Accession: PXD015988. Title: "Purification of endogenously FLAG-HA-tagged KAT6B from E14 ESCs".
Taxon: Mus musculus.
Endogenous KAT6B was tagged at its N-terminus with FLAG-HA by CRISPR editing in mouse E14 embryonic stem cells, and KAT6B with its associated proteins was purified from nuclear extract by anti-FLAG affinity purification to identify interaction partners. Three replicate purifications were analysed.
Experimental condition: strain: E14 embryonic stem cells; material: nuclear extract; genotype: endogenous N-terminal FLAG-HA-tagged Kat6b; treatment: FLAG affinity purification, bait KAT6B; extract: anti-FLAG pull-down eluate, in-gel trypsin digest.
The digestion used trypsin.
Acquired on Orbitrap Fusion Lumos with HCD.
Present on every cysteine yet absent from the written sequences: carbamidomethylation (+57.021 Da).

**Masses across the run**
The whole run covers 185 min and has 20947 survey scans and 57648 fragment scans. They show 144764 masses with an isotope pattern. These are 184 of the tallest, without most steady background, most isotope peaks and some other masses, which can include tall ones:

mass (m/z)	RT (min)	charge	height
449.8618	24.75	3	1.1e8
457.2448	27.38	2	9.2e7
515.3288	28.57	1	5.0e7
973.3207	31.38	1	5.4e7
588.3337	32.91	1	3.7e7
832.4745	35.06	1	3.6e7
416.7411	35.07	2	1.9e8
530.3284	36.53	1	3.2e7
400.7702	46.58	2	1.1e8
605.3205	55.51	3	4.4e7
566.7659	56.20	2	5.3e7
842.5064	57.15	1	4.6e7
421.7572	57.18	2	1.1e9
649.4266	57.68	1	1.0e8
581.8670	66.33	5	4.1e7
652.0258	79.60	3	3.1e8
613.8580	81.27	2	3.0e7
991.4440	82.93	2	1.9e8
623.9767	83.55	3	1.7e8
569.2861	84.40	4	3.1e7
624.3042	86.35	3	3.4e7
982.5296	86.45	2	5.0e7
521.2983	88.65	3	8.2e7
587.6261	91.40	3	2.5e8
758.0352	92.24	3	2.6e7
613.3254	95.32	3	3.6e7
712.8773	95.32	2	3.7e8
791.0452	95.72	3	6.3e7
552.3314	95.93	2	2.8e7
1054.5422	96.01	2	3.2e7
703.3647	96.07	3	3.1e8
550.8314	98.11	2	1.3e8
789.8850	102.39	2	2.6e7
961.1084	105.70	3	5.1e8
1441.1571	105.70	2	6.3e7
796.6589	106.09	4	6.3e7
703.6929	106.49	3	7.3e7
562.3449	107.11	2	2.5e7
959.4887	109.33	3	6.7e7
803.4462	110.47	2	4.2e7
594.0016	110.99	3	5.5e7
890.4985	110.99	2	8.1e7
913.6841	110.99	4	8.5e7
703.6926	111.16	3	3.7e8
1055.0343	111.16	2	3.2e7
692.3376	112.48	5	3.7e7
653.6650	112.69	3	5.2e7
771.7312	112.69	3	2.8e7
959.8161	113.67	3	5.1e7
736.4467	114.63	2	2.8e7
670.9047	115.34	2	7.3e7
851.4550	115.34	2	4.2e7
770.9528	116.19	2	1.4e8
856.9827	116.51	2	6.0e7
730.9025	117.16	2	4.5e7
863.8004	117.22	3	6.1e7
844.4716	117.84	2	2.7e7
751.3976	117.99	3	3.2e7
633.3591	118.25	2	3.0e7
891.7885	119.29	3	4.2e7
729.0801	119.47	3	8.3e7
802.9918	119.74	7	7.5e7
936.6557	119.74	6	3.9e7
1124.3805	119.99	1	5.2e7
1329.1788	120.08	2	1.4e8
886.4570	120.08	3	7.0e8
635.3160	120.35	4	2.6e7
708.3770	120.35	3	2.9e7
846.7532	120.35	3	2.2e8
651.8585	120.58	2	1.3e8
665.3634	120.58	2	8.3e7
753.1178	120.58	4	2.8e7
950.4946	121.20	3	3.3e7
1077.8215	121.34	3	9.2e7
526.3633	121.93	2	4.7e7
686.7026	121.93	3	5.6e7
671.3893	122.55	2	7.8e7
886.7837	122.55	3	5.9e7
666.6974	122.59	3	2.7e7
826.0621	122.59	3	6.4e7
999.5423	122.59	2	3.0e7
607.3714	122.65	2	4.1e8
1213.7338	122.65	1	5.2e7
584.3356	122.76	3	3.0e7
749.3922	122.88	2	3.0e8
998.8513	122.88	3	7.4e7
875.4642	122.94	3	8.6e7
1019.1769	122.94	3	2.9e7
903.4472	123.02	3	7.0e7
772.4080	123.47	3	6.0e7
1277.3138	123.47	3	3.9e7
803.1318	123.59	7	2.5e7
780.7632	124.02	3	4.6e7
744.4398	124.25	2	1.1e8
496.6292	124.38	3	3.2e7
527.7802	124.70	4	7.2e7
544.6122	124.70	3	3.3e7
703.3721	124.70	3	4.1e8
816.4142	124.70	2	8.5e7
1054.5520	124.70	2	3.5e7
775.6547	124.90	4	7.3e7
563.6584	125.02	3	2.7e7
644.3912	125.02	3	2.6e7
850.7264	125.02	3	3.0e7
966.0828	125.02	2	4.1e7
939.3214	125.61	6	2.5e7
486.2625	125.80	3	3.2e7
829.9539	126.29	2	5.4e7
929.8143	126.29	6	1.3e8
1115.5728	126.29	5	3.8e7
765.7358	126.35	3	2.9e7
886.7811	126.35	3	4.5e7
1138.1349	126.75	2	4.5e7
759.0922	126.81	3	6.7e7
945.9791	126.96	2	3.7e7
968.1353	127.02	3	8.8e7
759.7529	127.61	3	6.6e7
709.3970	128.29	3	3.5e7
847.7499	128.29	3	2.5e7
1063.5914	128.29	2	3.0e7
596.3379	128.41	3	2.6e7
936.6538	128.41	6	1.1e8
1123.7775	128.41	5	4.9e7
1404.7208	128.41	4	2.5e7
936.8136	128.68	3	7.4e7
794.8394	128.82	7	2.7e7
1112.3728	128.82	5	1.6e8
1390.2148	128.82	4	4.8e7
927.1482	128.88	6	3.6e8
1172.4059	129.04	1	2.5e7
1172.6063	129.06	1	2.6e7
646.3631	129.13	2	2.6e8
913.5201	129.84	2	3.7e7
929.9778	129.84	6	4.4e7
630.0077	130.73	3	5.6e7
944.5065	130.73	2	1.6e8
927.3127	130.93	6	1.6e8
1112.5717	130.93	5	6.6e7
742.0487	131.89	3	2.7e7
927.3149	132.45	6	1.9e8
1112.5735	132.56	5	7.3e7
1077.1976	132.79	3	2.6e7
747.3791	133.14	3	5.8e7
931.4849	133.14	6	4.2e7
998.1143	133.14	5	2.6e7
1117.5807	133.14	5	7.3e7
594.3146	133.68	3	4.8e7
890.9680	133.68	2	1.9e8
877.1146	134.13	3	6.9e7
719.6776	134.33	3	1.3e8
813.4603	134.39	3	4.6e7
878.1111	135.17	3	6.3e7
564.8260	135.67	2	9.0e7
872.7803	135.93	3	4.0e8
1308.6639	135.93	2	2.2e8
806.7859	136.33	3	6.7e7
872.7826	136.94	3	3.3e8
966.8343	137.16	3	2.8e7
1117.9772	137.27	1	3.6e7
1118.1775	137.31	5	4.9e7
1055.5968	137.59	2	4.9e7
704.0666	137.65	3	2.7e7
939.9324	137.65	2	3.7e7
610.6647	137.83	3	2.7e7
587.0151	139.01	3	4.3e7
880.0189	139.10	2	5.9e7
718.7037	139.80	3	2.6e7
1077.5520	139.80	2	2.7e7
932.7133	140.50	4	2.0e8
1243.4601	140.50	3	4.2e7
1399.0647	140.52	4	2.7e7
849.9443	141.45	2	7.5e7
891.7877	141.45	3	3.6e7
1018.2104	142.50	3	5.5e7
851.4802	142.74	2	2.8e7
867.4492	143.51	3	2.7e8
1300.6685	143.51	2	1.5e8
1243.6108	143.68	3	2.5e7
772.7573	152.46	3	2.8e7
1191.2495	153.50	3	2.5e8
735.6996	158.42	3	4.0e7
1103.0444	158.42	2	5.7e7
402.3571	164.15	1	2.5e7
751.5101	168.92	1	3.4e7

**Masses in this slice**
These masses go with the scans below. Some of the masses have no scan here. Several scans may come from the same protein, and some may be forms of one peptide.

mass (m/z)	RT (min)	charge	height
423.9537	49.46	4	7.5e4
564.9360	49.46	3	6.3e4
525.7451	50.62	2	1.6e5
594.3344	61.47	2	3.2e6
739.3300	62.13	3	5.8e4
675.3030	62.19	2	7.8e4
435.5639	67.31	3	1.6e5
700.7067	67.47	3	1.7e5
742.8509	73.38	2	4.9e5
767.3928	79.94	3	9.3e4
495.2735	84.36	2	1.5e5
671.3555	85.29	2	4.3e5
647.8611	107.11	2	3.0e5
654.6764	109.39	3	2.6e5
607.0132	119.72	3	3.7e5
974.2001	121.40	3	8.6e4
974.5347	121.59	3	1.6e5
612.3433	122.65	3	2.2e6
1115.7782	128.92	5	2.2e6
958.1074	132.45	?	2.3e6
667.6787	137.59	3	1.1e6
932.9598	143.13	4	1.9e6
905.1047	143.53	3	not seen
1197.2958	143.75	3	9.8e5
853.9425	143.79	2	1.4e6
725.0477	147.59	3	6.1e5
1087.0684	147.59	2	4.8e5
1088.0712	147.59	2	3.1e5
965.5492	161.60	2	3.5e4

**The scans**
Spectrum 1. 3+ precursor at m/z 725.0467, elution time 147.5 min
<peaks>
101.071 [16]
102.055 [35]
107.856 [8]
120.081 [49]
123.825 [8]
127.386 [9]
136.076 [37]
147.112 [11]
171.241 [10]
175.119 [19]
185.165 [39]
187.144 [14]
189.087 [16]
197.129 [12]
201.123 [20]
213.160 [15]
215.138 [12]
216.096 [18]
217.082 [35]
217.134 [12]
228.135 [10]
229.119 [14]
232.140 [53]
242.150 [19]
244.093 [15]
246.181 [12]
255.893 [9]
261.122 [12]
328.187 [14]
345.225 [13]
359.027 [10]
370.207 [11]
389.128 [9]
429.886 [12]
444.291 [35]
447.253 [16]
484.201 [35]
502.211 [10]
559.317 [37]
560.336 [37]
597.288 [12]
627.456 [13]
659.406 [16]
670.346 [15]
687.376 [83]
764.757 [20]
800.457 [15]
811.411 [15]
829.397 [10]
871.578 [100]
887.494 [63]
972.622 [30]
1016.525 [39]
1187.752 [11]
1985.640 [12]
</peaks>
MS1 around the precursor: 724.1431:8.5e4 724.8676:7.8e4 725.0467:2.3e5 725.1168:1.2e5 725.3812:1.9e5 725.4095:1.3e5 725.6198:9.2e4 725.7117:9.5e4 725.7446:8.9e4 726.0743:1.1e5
Interpreted peaks: y1 at 175.12, y2 at 232.14, y3 at 345.23, y4 at 444.29, y5 at 559.32, y6 at 687.38, y7 at 800.46, y8 at 887.49, y9 at 1016.53, b2 at 217.08, b4 at 389.13, b5 at 502.21, y6-NH3 at 670.35, b5-H2O at 484.20, b6-H2O at 597.29, b8-H2O at 811.41, a2 at 189.09, VL-CO internal at 185.17, LT-CO internal at 187.14, LT-H2O internal at 197.13, LS internal at 201.12, VL internal at 213.16, LT internal at 215.14, SQ internal at 216.10, DL internal at 229.12, LQ internal at 242.15, QD internal at 244.09, DVL internal at 328.19, imm Q at 101.07, imm E at 102.06
Peptide call: SEGDLILTLSQESLQDVLGR
ID confidence: 99%
Source protein: E1A-binding protein p400 (Ep400, Q8CHI8)

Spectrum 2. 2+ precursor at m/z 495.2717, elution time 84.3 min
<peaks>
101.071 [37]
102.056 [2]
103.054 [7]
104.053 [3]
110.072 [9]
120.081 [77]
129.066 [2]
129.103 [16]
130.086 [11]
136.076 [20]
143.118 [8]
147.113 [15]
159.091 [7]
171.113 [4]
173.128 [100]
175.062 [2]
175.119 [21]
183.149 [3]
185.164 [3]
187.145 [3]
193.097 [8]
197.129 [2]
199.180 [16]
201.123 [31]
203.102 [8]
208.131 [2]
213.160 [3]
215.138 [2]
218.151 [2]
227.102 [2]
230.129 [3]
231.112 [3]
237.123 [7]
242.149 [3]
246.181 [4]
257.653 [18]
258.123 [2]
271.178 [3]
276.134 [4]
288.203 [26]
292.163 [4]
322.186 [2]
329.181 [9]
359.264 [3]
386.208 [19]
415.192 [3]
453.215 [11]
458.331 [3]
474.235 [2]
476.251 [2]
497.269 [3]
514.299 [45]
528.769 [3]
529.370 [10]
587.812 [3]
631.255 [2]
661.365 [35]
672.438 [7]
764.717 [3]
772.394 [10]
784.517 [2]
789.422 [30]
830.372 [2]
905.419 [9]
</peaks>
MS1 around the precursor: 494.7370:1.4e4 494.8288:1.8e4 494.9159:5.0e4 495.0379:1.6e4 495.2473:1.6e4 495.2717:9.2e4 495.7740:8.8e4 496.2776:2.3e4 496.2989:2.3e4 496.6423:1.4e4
Interpreted peaks: y1 at 175.12, y2 at 288.20, y4 at 514.30, y4++ at 257.65, y5 at 661.37, y6 at 789.42, b2 at 201.12, b3 at 329.18, b4 at 476.25, y2-NH3 at 271.18, y4-NH3 at 497.27, y5-H2O++ at 322.19, y6-NH3 at 772.39, y6-H2O++ at 386.21, a2 at 173.13, PE internal at 227.10, LQ internal at 242.15, QF internal at 276.13, imm Q at 101.07, imm E at 102.06, imm F at 120.08
Peptide call: SLQFPELR
ID confidence: 95%
Source protein: E1A-binding protein p400 (Ep400, Q8CHI8)

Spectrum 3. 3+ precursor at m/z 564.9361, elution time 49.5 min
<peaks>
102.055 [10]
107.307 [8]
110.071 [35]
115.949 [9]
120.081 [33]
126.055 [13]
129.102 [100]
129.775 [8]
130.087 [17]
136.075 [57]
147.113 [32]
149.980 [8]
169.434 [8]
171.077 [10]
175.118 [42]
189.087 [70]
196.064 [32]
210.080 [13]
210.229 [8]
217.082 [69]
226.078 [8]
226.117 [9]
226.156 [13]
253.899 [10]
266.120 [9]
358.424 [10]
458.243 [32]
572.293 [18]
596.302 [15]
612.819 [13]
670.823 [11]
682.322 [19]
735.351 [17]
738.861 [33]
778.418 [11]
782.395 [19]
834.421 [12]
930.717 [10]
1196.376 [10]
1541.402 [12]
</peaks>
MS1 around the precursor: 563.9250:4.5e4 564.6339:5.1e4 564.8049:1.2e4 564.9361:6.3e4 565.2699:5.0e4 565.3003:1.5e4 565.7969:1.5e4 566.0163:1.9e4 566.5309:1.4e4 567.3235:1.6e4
Interpreted peaks: y1 at 175.12, y4 at 572.29, y5 at 735.35, y6 at 834.42, y10++ at 596.30, y12++ at 682.32, y13++ at 738.86, b2 at 217.08, a2 at 189.09, imm E at 102.06, imm H at 110.07, imm Y at 136.08
Peptide call: SELGDGGDKVYPYHR
ID confidence: 99%
Source protein: YLP motif-containing protein 1 (Ylpm1, D3YWX2)

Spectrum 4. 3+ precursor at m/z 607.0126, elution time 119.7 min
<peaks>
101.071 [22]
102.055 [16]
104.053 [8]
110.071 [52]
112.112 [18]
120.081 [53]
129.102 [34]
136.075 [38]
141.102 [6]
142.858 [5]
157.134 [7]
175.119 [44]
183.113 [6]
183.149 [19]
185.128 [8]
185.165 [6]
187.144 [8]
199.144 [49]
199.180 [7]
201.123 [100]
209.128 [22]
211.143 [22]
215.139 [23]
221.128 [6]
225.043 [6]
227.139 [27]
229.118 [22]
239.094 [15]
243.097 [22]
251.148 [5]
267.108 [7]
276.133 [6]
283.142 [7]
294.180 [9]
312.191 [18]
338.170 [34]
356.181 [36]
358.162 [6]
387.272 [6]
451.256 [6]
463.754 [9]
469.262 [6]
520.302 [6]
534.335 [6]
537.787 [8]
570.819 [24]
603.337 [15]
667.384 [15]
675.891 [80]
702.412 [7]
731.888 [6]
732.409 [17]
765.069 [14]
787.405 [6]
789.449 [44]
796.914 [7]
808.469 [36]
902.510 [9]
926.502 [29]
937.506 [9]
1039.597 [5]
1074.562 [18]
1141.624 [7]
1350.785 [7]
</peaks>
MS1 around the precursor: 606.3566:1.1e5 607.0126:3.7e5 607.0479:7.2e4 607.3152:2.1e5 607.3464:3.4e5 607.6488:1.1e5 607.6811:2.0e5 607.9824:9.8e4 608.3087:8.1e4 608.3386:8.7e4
Interpreted peaks: y1 at 175.12, y3 at 387.27, y5 at 603.34, y6 at 702.41, y7 at 789.45, y8 at 926.50, y8++ at 463.75, y9 at 1039.60, y9++ at 520.30, y10++ at 570.82, y12 at 1350.79, y12++ at 675.89, b2 at 227.14, b3 at 356.18, b4 at 469.26, y12-NH3++ at 667.38, b2-H2O at 209.13, b3-H2O at 338.17, b4-H2O at 451.26, a1 at 112.11, a2 at 199.14, IP-CO internal at 183.15, LT-CO internal at 187.14, IP internal at 211.14, LT internal at 215.14, LH internal at 251.15, PLT-H2O internal at 294.18, PLT internal at 312.19, imm E at 102.06, imm H at 110.07
Peptide call: [Delta:H(2)C(2)]-LSEIPLTLHSVSELVR
ID confidence: 80%
Source protein: Tyrosine-protein kinase BAZ1B (Baz1b, Q9Z277), if the peptide is right

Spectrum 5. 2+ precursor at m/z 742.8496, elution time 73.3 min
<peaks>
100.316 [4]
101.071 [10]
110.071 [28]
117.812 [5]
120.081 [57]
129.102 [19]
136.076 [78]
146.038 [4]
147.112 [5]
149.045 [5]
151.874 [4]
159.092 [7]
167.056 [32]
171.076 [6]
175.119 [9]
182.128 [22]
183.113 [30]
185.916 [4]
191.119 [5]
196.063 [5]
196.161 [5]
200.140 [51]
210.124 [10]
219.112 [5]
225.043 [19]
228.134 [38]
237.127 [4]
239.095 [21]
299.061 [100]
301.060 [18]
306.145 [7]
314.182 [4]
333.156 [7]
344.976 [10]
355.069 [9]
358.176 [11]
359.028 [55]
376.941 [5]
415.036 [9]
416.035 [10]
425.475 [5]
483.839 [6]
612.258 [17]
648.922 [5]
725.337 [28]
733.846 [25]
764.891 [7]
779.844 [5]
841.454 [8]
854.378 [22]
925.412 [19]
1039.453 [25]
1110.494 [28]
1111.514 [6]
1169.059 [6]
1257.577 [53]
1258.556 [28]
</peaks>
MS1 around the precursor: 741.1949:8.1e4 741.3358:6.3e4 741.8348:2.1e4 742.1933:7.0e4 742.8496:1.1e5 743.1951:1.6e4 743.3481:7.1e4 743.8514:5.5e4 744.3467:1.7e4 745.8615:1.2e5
Interpreted peaks: y1 at 175.12, y4 at 612.26, y5 at 725.34, y6 at 854.38, y7 at 925.41, y8 at 1039.45, y9 at 1110.49, y10 at 1257.58, b2 at 228.13, b2-H2O at 210.12, b3-NH3 at 358.18, a1 at 101.07, a2 at 200.14, prec-H2O++ at 733.85, FA-CO internal at 191.12, FA internal at 219.11, FAN internal at 333.16, imm F at 120.08, imm Y at 136.08
Peptide call: QVFANAELYNCR
ID confidence: 99%
Source protein: Tyrosine-protein kinase BAZ1B (Baz1b, Q9Z277)

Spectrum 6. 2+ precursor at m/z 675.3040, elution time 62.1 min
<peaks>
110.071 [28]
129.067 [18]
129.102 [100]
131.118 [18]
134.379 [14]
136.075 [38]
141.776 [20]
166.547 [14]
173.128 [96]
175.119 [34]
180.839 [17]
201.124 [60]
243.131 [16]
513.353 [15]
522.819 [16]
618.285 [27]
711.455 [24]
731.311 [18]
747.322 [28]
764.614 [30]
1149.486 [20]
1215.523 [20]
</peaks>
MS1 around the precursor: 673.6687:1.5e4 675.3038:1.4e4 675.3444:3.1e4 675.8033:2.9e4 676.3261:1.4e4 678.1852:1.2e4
Interpreted peaks: y1 at 175.12, y5 at 618.29, y6 at 747.32, y9 at 1149.49, b2 at 201.12, a2 at 173.13
Peptide call: SIECLEEDAQR
ID confidence: 90%
Source protein: E1A-binding protein p400 (Ep400, Q8CHI8)

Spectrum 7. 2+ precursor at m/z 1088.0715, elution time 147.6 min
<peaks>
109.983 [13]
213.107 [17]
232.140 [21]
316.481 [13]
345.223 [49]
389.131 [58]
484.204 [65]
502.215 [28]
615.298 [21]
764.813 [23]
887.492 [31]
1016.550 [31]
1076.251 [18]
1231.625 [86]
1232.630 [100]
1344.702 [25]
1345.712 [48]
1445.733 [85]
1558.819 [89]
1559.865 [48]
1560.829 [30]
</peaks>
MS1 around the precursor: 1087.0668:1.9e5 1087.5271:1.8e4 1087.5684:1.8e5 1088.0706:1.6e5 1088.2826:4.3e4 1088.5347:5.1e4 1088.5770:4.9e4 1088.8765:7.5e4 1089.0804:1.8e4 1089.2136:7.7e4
Interpreted peaks: y2 at 232.14, y3 at 345.22, y8 at 887.49, y9 at 1016.55, y11 at 1231.63, y12 at 1344.70, y13 at 1445.73, y14 at 1558.82, b4 at 389.13, b5 at 502.22, b6 at 615.30, b5-H2O at 484.20, y11 iso1 at 1232.63, y12 iso1 at 1345.71
Peptide call: SEGDLILTLSQESLQDVLGR selected as M+2
ID confidence: 99%
Source protein: E1A-binding protein p400 (Ep400, Q8CHI8)

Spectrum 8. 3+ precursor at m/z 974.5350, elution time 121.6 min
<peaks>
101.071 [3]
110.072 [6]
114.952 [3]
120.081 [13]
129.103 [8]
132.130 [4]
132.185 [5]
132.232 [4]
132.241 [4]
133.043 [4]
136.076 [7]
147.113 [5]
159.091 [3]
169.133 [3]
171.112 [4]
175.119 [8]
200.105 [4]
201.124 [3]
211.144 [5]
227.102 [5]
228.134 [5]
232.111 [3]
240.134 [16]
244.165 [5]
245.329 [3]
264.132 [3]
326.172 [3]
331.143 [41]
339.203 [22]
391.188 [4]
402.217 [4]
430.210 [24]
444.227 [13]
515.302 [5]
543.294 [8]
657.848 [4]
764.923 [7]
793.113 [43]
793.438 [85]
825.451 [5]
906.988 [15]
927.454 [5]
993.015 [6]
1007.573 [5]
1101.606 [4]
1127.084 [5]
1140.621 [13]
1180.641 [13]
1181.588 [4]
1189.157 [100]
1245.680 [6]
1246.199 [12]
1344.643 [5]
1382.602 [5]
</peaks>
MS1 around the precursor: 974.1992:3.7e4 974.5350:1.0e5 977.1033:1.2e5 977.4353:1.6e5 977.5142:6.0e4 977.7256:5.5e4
Interpreted peaks: y1 at 175.12, y16++ at 906.99, y18++ at 993.02, y21++ at 1140.62, y22++ at 1189.16, y23++ at 1245.68, b2 at 171.11, b3 at 331.14, b4 at 430.21, b5 at 543.29, b19++ at 1007.57, y22-NH3++ at 1180.64, a4 at 402.22, a5 at 515.30, SL internal at 201.12, IP internal at 211.14, ACVI internal at 444.23, imm C(cam) at 133.04, imm Y at 136.08, imm W at 159.09
Peptide call: VACVIPPVVATPPSLWVARPPSLYSSR selected as M+2
ID confidence: 90%
Source protein: E1A-binding protein p400 (Ep400, Q8CHI8)

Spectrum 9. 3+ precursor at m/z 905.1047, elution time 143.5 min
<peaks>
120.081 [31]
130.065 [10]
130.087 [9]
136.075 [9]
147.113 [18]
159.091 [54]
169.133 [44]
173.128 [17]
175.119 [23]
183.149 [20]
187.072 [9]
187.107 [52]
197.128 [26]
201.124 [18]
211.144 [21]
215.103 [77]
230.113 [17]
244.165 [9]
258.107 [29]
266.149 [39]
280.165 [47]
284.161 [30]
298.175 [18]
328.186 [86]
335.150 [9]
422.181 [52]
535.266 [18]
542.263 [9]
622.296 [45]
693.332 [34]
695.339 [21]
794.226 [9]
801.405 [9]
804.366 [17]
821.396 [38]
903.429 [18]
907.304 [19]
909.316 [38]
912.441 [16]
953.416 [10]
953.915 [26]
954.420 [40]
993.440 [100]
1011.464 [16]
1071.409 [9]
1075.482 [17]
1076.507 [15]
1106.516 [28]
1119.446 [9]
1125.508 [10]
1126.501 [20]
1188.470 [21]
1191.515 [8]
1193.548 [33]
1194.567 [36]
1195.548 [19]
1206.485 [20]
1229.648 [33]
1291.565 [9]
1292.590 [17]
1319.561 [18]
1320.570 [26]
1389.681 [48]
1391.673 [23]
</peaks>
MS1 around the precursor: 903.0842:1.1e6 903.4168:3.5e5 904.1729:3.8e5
Interpreted peaks: y1 at 147.11, y11 at 1229.65, b11 at 1071.41, y1-NH3 at 130.09, imm W at 159.09
Peptide call: SSGEPAQDSPDWLIGEDWALLQAVK selected as M+1
ID confidence: 35%
Not ruled out: HYRSARVETPSHPGGVSEEFWER (confidence 20%); SSGEPAQ[Deamidated]DSPDWLIGEDWALLQAVK (confidence 10%)
Source protein: E1A-binding protein p400 (Ep400, Q8CHI8), if the peptide is right

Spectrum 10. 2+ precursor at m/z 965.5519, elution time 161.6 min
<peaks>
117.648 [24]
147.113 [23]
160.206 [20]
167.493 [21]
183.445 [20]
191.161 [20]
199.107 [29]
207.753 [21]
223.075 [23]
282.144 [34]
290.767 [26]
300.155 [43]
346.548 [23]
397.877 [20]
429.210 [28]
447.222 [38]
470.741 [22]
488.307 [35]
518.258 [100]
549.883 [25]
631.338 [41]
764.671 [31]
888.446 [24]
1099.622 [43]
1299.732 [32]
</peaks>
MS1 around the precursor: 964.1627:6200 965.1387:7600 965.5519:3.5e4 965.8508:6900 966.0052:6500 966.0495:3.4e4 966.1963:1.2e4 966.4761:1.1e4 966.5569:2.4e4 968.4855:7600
Interpreted peaks: y1 at 147.11, y4 at 488.31, y9 at 1099.62, y11 at 1299.73, b2 at 199.11, b3 at 300.16, b4 at 447.22, b5 at 518.26, b6 at 631.34, b3-H2O at 282.14, b4-H2O at 429.21
Peptide call: [Delta:H(2)C(2)]-TATFAISILQQIELDLK
ID confidence: 90%
Source protein: Eukaryotic initiation factor 4A-I (Eif4a1, P60843)

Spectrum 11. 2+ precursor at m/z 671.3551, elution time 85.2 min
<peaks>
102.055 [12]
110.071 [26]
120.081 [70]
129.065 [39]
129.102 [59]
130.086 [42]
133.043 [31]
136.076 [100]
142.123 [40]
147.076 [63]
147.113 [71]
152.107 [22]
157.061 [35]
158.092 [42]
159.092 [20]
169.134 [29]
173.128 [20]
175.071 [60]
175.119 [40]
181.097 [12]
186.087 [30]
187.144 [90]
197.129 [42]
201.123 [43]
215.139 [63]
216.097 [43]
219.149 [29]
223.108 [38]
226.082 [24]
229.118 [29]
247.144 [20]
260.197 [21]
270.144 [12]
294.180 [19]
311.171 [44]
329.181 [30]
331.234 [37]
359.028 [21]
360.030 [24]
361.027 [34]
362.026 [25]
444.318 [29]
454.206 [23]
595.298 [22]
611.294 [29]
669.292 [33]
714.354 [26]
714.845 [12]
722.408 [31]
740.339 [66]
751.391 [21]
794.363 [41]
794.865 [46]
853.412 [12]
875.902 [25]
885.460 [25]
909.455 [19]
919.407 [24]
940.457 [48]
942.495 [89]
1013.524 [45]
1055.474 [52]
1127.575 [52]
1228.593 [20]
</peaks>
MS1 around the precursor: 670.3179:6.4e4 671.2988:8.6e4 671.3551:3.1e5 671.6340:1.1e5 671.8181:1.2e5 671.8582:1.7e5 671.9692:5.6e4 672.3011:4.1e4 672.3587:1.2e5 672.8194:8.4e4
Interpreted peaks: y1 at 147.11, y2 at 260.20, y3 at 331.23, y4 at 444.32, y6 at 722.41, y8 at 942.50, y9 at 1013.52, y10 at 1127.58, b2 at 215.14, b3 at 329.18, y1-H2O at 129.10, y1-NH3 at 130.09, b2-H2O at 197.13, b3-H2O at 311.17, a2 at 187.14, imm Y at 136.08
Peptide call: LTNAGYDYLALK
ID confidence: 99%
Source protein: Serine/threonine-protein kinase RIO2 (Riok2, Q9CQS5)

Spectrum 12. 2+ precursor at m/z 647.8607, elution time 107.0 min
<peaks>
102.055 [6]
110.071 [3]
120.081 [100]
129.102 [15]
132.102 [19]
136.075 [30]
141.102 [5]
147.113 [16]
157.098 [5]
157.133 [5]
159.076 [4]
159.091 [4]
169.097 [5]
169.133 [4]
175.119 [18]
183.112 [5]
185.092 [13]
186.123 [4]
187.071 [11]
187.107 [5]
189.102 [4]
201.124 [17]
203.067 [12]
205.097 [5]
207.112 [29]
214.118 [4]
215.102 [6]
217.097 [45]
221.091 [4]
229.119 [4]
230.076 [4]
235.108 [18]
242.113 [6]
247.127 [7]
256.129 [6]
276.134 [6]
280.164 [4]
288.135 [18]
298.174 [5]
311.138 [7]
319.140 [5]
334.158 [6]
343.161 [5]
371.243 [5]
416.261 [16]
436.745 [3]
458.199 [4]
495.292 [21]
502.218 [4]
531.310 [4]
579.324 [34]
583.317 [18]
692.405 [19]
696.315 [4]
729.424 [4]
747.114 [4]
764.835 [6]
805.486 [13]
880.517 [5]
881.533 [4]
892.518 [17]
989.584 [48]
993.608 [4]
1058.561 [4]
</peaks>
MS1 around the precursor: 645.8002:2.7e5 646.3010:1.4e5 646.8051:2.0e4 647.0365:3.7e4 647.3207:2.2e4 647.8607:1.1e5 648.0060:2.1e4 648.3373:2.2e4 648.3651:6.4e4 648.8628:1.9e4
Interpreted peaks: y1 at 175.12, y4 at 416.26, y5 at 579.32, y6 at 692.41, y7 at 805.49, y8 at 892.52, y9 at 989.58, y9++ at 495.29, b2 at 235.11, b2-H2O at 217.10, b3-H2O at 288.14, a2 at 207.11, AP-CO internal at 141.10, PS-CO internal at 157.10, SA internal at 159.08, AP internal at 169.10, SL-H2O internal at 183.11, PS internal at 185.09, SL internal at 201.12, YG internal at 221.09, SAP internal at 256.13, PSL-H2O internal at 280.16, PSL internal at 298.17, SAPS internal at 343.16, imm F at 120.08, imm Y at 136.08
Peptide call: FSAPSLLYGALR
ID confidence: 99%
Source protein: E1A-binding protein p400 (Ep400, Q8CHI8)

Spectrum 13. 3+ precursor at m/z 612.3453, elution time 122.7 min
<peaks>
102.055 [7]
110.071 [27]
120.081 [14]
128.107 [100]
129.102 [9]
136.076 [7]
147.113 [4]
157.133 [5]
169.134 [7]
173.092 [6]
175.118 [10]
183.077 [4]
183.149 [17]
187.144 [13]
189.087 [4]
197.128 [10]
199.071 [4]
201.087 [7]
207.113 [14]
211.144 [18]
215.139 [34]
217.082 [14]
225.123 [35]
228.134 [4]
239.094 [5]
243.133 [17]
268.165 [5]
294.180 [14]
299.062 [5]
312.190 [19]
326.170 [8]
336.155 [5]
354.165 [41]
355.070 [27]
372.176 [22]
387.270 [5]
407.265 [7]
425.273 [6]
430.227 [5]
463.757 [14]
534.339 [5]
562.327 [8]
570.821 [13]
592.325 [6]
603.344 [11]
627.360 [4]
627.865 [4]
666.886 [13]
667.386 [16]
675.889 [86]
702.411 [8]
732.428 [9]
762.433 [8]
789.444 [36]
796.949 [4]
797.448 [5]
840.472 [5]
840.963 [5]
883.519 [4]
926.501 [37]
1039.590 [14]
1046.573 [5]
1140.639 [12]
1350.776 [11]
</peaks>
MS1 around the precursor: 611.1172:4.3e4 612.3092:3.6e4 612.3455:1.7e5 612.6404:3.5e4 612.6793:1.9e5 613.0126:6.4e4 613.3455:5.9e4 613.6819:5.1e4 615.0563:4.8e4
Interpreted peaks: y1 at 175.12, y3 at 387.27, y5 at 603.34, y6 at 702.41, y7 at 789.44, y8 at 926.50, y8++ at 463.76, y9 at 1039.59, y10 at 1140.64, y10++ at 570.82, y11++ at 627.36, y12 at 1350.78, y12++ at 675.89, y13++ at 732.43, y14++ at 796.95, y15++ at 840.47, b2 at 243.13, b3 at 372.18, y12-H2O++ at 666.89, b2-H2O at 225.12, b3-H2O at 354.17, a1 at 128.11, a2 at 215.14, IP-CO internal at 183.15, SE-CO internal at 189.09, SE-H2O internal at 199.07, IP internal at 211.14, SE internal at 217.08, PLT-H2O internal at 294.18, PLT internal at 312.19, IPLT internal at 425.27, imm E at 102.06, imm H at 110.07, y11++ iso1 at 627.87, y12-H2O++ iso1 at 667.39, y14++ iso1 at 797.45
Peptide call: [Acetyl]-LSEIPLTLHSVSELVR
ID confidence: 80%
Source protein: Tyrosine-protein kinase BAZ1B (Baz1b, Q9Z277), if the peptide is right

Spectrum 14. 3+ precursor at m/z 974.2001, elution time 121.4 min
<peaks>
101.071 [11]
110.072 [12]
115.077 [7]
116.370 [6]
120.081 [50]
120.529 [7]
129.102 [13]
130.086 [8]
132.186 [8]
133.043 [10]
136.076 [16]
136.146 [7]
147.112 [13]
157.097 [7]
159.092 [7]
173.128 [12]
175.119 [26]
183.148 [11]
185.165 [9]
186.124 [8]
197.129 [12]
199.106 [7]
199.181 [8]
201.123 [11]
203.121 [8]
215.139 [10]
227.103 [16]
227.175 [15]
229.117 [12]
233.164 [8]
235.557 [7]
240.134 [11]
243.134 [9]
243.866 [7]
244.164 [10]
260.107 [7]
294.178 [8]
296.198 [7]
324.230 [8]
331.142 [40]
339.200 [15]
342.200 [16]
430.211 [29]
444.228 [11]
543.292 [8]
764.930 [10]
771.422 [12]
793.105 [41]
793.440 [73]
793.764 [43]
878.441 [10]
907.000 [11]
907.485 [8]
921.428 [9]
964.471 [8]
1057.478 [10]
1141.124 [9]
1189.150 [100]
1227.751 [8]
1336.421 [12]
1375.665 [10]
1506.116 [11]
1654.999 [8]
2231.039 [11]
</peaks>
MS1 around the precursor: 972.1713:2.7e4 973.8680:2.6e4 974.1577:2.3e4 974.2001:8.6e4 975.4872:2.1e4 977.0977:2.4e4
Interpreted peaks: y1 at 175.12, y16++ at 907.00, y22++ at 1189.15, b3 at 331.14, b4 at 430.21, b5 at 543.29, PPV internal at 294.18, PVV internal at 296.20, ACVI internal at 444.23, imm C(cam) at 133.04, imm Y at 136.08, imm W at 159.09
Peptide call: VACVIPPVVATPPSLWVARPPSLYSSR selected as M+1
ID confidence: 60%
Source protein: E1A-binding protein p400 (Ep400, Q8CHI8), if the peptide is right

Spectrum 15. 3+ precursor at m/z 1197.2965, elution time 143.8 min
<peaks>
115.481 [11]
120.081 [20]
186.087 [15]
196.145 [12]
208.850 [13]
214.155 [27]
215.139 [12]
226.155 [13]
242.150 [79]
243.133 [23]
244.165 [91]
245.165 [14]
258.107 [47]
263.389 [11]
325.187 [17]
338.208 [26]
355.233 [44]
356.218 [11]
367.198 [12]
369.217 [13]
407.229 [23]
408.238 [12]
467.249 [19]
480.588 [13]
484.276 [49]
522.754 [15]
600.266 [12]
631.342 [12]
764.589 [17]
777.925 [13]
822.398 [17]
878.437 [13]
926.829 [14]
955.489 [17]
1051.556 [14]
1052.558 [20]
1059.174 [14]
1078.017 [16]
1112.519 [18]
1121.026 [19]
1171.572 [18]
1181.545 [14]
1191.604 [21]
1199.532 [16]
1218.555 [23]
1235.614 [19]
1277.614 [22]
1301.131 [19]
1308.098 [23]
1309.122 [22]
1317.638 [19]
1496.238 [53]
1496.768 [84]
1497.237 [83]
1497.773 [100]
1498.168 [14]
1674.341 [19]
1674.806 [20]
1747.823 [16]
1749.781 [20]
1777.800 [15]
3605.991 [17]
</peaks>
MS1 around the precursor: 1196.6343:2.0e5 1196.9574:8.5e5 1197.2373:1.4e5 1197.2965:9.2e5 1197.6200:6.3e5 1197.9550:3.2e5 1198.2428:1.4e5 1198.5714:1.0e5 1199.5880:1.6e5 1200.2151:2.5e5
Interpreted peaks: y11 at 1235.61, y15 at 1747.82, y20++ at 1121.03, y23++ at 1277.61, y27++ at 1496.24, b2 at 242.15, b3 at 355.23, b4 at 484.28, y11-NH3 at 1218.56, y20-NH3++ at 1112.52, b3-NH3 at 338.21, b4-NH3 at 467.25, a2 at 214.16, PLN internal at 325.19, LLE internal at 356.22
Peptide call: QLLELPLNLTIVSPAHTPNWDLVSDVVNSCSR selected as M+2
ID confidence: 80%
Not ruled out: QLLELPLN[Deamidated]LTIVSPAHTPNWDLVSDVVNSCSR selected as M+1 (confidence 5%)
Source protein: E1A-binding protein p400 (Ep400, Q8CHI8)

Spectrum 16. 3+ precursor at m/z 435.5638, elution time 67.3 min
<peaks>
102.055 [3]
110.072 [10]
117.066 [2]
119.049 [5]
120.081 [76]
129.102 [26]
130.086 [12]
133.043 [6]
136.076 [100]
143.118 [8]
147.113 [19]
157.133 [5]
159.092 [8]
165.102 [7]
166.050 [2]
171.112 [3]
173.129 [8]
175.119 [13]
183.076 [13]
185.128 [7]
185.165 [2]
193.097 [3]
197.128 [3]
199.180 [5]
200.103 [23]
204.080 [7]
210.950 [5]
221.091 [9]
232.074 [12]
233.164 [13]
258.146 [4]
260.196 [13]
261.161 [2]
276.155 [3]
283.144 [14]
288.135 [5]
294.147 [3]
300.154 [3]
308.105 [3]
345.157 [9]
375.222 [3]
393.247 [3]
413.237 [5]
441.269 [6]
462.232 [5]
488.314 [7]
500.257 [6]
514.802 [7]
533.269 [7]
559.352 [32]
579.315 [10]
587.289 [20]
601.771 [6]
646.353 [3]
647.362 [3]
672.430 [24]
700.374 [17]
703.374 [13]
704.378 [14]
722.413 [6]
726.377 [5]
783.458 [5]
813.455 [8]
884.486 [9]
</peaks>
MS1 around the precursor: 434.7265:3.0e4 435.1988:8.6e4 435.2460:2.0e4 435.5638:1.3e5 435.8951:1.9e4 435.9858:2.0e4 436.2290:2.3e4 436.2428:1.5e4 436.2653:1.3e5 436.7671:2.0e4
Interpreted peaks: y1 at 175.12, y4 at 500.26, y5 at 587.29, y5++ at 294.15, y6 at 700.37, y7 at 813.46, y8 at 884.49, b2 at 261.16, a2 at 233.16, CAL internal at 345.16, imm H at 110.07, imm F at 120.08, imm C(cam) at 133.04
Peptide call: IFCALLSTHSR
ID confidence: 99%
Source protein: E1A-binding protein p400 (Ep400, Q8CHI8)

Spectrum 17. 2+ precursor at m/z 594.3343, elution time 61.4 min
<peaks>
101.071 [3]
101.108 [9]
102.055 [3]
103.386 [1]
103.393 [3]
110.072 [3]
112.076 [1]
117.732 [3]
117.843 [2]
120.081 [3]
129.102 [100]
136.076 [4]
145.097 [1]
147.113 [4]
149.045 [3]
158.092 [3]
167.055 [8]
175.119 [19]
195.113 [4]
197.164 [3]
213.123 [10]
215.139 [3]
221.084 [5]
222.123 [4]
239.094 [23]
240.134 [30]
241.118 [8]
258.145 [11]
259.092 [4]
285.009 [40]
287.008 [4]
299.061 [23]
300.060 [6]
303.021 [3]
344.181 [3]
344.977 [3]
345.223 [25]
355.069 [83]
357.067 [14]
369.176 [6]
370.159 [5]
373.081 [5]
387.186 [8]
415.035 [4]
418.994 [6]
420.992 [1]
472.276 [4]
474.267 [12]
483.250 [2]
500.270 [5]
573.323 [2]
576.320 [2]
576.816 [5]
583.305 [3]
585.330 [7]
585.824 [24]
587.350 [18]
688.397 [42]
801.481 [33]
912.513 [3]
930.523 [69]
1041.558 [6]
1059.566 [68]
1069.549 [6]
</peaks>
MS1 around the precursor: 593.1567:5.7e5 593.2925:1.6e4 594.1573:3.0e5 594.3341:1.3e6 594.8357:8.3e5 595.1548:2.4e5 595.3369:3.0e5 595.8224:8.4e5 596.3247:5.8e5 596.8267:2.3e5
Interpreted peaks: y1 at 175.12, y3 at 345.22, y4 at 474.27, y5 at 587.35, y6 at 688.40, y7 at 801.48, y8 at 930.52, y9 at 1059.57, b2 at 258.15, b3 at 387.19, b4 at 500.27, y1-NH3 at 158.09, y8-H2O at 912.51, y9-H2O at 1041.56, b2-H2O at 240.13, b2-NH3 at 241.12, b3-H2O at 369.18, b3-NH3 at 370.16, b5-H2O at 583.31, a1 at 101.11, a4 at 472.28, prec-H2O++ at 585.33, prec-NH3++ at 585.82, LT internal at 215.14, EE internal at 259.09, ELT internal at 344.18, imm E at 102.06
Peptide call: KEELTLEGIR
ID confidence: 99%
Source protein: Eukaryotic initiation factor 4A-I (Eif4a1, P60843)

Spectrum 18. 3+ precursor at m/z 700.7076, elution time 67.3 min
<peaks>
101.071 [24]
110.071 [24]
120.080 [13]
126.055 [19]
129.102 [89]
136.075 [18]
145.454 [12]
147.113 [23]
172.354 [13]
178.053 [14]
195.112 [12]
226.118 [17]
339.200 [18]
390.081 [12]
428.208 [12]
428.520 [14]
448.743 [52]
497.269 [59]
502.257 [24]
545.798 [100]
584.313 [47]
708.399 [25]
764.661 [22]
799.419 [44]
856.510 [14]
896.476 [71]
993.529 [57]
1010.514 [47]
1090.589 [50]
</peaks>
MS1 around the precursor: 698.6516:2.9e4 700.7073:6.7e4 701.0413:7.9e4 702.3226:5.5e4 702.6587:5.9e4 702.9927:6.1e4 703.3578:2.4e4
Interpreted peaks: y1 at 147.11, y5 at 502.26, y8 at 799.42, y9 at 896.48, y9++ at 448.74, y10 at 993.53, y10++ at 497.27, y11 at 1090.59, y11++ at 545.80, b10 at 1010.51, y1-H2O at 129.10, PP internal at 195.11, PQ internal at 226.12, PQL internal at 339.20, imm Q at 101.07
Peptide call: SSQGPSKPQLPPPPSIPSGNK
ID confidence: 90%
Source protein: YLP motif-containing protein 1 (Ylpm1, D3YWX2)

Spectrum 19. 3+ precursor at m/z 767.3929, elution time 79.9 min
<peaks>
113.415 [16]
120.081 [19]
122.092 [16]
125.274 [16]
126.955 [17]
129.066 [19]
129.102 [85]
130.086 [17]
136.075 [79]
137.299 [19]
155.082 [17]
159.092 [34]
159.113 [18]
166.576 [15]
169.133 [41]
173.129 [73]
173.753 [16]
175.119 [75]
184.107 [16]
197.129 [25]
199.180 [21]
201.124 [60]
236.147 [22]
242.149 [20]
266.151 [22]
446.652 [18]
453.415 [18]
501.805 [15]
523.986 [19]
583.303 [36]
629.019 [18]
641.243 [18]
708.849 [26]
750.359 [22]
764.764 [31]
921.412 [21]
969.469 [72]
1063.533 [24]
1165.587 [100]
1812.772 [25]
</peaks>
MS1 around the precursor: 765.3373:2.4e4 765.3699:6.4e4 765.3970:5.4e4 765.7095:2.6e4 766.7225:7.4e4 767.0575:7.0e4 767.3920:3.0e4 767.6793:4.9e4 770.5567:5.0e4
Interpreted peaks: y1 at 175.12, y11 at 969.47, y13 at 1165.59, y13++ at 583.30, b2 at 201.12, b10 at 921.41, a2 at 173.13
Peptide call: SLPTSSSSSSLVPVSGSGPGPSPAR selected as M+2
ID confidence: 60%
Source protein: E1A-binding protein p400 (Ep400, Q8CHI8), if the peptide is right

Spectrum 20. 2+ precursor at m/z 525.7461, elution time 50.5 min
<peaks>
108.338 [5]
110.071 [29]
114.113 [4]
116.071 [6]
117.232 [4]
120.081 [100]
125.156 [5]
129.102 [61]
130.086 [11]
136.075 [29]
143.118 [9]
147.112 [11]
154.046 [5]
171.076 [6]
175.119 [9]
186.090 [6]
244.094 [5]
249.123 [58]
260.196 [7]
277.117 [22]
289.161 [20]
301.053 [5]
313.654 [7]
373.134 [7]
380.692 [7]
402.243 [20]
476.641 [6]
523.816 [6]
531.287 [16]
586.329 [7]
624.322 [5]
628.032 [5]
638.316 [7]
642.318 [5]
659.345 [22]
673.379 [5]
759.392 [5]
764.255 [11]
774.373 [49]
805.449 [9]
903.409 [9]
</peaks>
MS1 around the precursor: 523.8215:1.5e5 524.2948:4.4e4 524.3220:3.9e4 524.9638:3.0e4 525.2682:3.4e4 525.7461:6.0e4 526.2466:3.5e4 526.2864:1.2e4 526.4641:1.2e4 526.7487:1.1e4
Interpreted peaks: y1 at 175.12, y3 at 289.16, y4 at 402.24, y5 at 531.29, y6 at 659.35, y7 at 774.37, y8 at 903.41, b2 at 277.12, y6-NH3 at 642.32, a2 at 249.12, DQ internal at 244.09, EDQ internal at 373.13, imm F at 120.08
Peptide call: FEDQELGGR
ID confidence: 99%
Source protein: Tyrosine-protein kinase BAZ1B (Baz1b, Q9Z277)

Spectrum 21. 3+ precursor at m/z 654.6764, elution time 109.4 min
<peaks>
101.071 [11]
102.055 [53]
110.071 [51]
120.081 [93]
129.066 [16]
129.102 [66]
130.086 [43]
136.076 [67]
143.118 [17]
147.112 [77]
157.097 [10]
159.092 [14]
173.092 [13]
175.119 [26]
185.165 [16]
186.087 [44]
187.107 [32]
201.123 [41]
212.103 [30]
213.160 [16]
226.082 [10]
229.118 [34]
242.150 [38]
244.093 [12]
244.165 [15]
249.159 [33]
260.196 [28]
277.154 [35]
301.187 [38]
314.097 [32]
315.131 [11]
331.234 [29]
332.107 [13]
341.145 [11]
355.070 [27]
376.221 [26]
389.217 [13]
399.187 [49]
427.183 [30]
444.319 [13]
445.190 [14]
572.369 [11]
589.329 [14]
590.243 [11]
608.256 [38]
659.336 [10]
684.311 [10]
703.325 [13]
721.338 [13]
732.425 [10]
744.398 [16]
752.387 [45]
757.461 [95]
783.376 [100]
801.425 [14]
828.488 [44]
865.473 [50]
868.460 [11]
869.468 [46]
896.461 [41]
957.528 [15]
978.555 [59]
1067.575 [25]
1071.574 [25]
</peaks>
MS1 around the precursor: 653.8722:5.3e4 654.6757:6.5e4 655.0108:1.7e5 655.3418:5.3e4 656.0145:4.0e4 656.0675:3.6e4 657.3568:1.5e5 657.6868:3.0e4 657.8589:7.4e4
Interpreted peaks: y1 at 147.11, y2 at 260.20, y3 at 331.23, y4 at 444.32, y5 at 572.37, y7 at 757.46, y8 at 828.49, y9 at 957.53, y10 at 1071.57, b3 at 332.11, b4 at 445.19, b5 at 608.26, b6 at 721.34, y1-H2O at 129.10, y1-NH3 at 130.09, b3-H2O at 314.10, b4-H2O at 427.18, b5-H2O at 590.24, b6-H2O at 703.33, a1 at 102.06, ANE internal at 315.13, YIV internal at 376.22, imm Q at 101.07, imm Y at 136.08
Peptide call: ESDIYIVANEAGQQLALK
ID confidence: 99%
Source protein: Serine/threonine-protein kinase RIO2 (Riok2, Q9CQS5)

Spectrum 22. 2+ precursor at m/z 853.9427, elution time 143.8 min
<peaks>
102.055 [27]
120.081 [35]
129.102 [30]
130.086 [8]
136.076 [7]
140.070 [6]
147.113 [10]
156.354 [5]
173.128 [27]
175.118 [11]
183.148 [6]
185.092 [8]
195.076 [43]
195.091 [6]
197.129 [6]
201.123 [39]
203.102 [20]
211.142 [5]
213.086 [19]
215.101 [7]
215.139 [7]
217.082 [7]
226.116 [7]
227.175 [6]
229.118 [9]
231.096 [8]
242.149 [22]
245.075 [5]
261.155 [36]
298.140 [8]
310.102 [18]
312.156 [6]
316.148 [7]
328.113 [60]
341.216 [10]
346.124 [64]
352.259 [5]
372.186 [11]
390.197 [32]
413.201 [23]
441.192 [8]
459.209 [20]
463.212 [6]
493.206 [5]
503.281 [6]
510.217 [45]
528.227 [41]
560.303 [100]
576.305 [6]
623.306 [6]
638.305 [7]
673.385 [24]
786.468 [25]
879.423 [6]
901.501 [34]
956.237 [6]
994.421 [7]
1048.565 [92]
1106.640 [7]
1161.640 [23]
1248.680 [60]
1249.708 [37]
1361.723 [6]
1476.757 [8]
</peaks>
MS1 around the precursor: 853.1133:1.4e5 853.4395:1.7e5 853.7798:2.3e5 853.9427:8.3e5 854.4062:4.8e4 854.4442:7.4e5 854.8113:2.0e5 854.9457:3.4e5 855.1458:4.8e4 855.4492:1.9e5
Interpreted peaks: y1 at 147.11, y2 at 261.16, y3 at 390.20, y4 at 503.28, y5 at 560.30, y6 at 673.39, y7 at 786.47, y8 at 901.50, y9 at 1048.57, y10 at 1161.64, y11 at 1248.68, b2 at 231.10, b3 at 346.12, b4 at 459.21, y1-H2O at 129.10, y1-NH3 at 130.09, y3-H2O at 372.19, b2-H2O at 213.09, b3-H2O at 328.11, b4-H2O at 441.19, b5-H2O at 528.23, a1 at 102.06, a2 at 203.10, LS-CO internal at 173.13, LS internal at 201.12, TD internal at 217.08, LI internal at 227.18, DL internal at 229.12, DLS-H2O internal at 298.14, DLS internal at 316.15, imm F at 120.08
Peptide call: ETDLSIFDLIGLENK
ID confidence: 99%
Source protein: E1A-binding protein p400 (Ep400, Q8CHI8)

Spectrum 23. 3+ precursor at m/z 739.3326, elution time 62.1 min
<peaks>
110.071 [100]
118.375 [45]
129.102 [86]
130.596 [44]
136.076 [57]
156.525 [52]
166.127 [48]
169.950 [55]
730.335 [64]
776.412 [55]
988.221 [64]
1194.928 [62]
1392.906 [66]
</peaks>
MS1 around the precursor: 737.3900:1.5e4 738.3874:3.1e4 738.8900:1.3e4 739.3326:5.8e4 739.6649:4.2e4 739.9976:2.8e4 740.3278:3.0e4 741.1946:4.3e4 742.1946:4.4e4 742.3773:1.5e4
Interpreted peaks: no ion series assigned
Peptide call: not identified

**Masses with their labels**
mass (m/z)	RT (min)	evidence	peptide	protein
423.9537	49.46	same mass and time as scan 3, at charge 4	SELGDGGDKVYPYHR	Ylpm1
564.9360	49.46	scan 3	SELGDGGDKVYPYHR	Ylpm1
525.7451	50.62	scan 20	FEDQELGGR	Baz1b
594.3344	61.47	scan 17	KEELTLEGIR	Eif4a1
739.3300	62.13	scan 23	no label	-
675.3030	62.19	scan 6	SIECLEEDAQR	Ep400
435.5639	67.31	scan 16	IFCALLSTHSR	Ep400
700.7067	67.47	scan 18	SSQGPSKPQLPPPPSIPSGNK	Ylpm1
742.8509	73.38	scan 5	QVFANAELYNCR	Baz1b
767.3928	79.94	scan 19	SLPTSSSSSSLVPVSGSGPGPSPAR selected as M+2 (uncertain)	Ep400, if the peptide is right
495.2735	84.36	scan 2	SLQFPELR	Ep400
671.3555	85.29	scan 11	LTNAGYDYLALK	Riok2
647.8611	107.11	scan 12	FSAPSLLYGALR	Ep400
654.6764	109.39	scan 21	ESDIYIVANEAGQQLALK	Riok2
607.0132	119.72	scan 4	[Delta:H(2)C(2)]-LSEIPLTLHSVSELVR (uncertain)	Baz1b, if the peptide is right
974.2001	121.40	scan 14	VACVIPPVVATPPSLWVARPPSLYSSR selected as M+1 (uncertain)	Ep400, if the peptide is right
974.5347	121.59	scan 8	VACVIPPVVATPPSLWVARPPSLYSSR selected as M+2	Ep400
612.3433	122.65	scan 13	[Acetyl]-LSEIPLTLHSVSELVR (uncertain)	Baz1b, if the peptide is right
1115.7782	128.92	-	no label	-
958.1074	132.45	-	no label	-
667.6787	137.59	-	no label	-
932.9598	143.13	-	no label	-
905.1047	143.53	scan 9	SSGEPAQDSPDWLIGEDWALLQAVK selected as M+1 (only a guess)	Ep400, if the peptide is right
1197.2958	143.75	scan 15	QLLELPLNLTIVSPAHTPNWDLVSDVVNSCSR selected as M+2 (uncertain)	Ep400
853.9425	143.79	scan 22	ETDLSIFDLIGLENK	Ep400
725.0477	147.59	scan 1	SEGDLILTLSQESLQDVLGR	Ep400
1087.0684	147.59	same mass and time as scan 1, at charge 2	SEGDLILTLSQESLQDVLGR	Ep400
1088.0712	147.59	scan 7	SEGDLILTLSQESLQDVLGR selected as M+2	Ep400
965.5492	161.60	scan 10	[Delta:H(2)C(2)]-TATFAISILQQIELDLK	Eif4a1

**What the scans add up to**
- Scans 1, 2, 6, 7, 8, 12, 15, 16 and 22: 8 peptides of E1A-binding protein p400 (Ep400, Q8CHI8). These scans cover residues 1080-1091, 1406-1420, 1727-1773, 1800-1807, 1882-1892, 2025-2035 and 2298-2329 of its 3072 residues. Scans 9, 14 and 19 may belong here too.
- Scans 3 and 18: 2 peptides of YLP motif-containing protein 1 (Ylpm1, D3YWX2). These scans cover residues 235-255 and 1166-1180 of its 2139 residues.
- Scans 5 and 20: 2 peptides of Tyrosine-protein kinase BAZ1B (Baz1b, Q9Z277). These scans cover residues 581-589 and 1406-1417 of its 1479 residues. Scans 4 and 13 may belong here too.
- Scans 10 and 17: 2 peptides of Eukaryotic initiation factor 4A-I (Eif4a1, P60843). These scans cover residues 83-99 and 238-247 of its 406 residues.
- Scans 11 and 21: 2 peptides of Serine/threonine-protein kinase RIO2 (Riok2, Q9CQS5). These scans cover residues 75-86 and 106-123 of its 547 residues.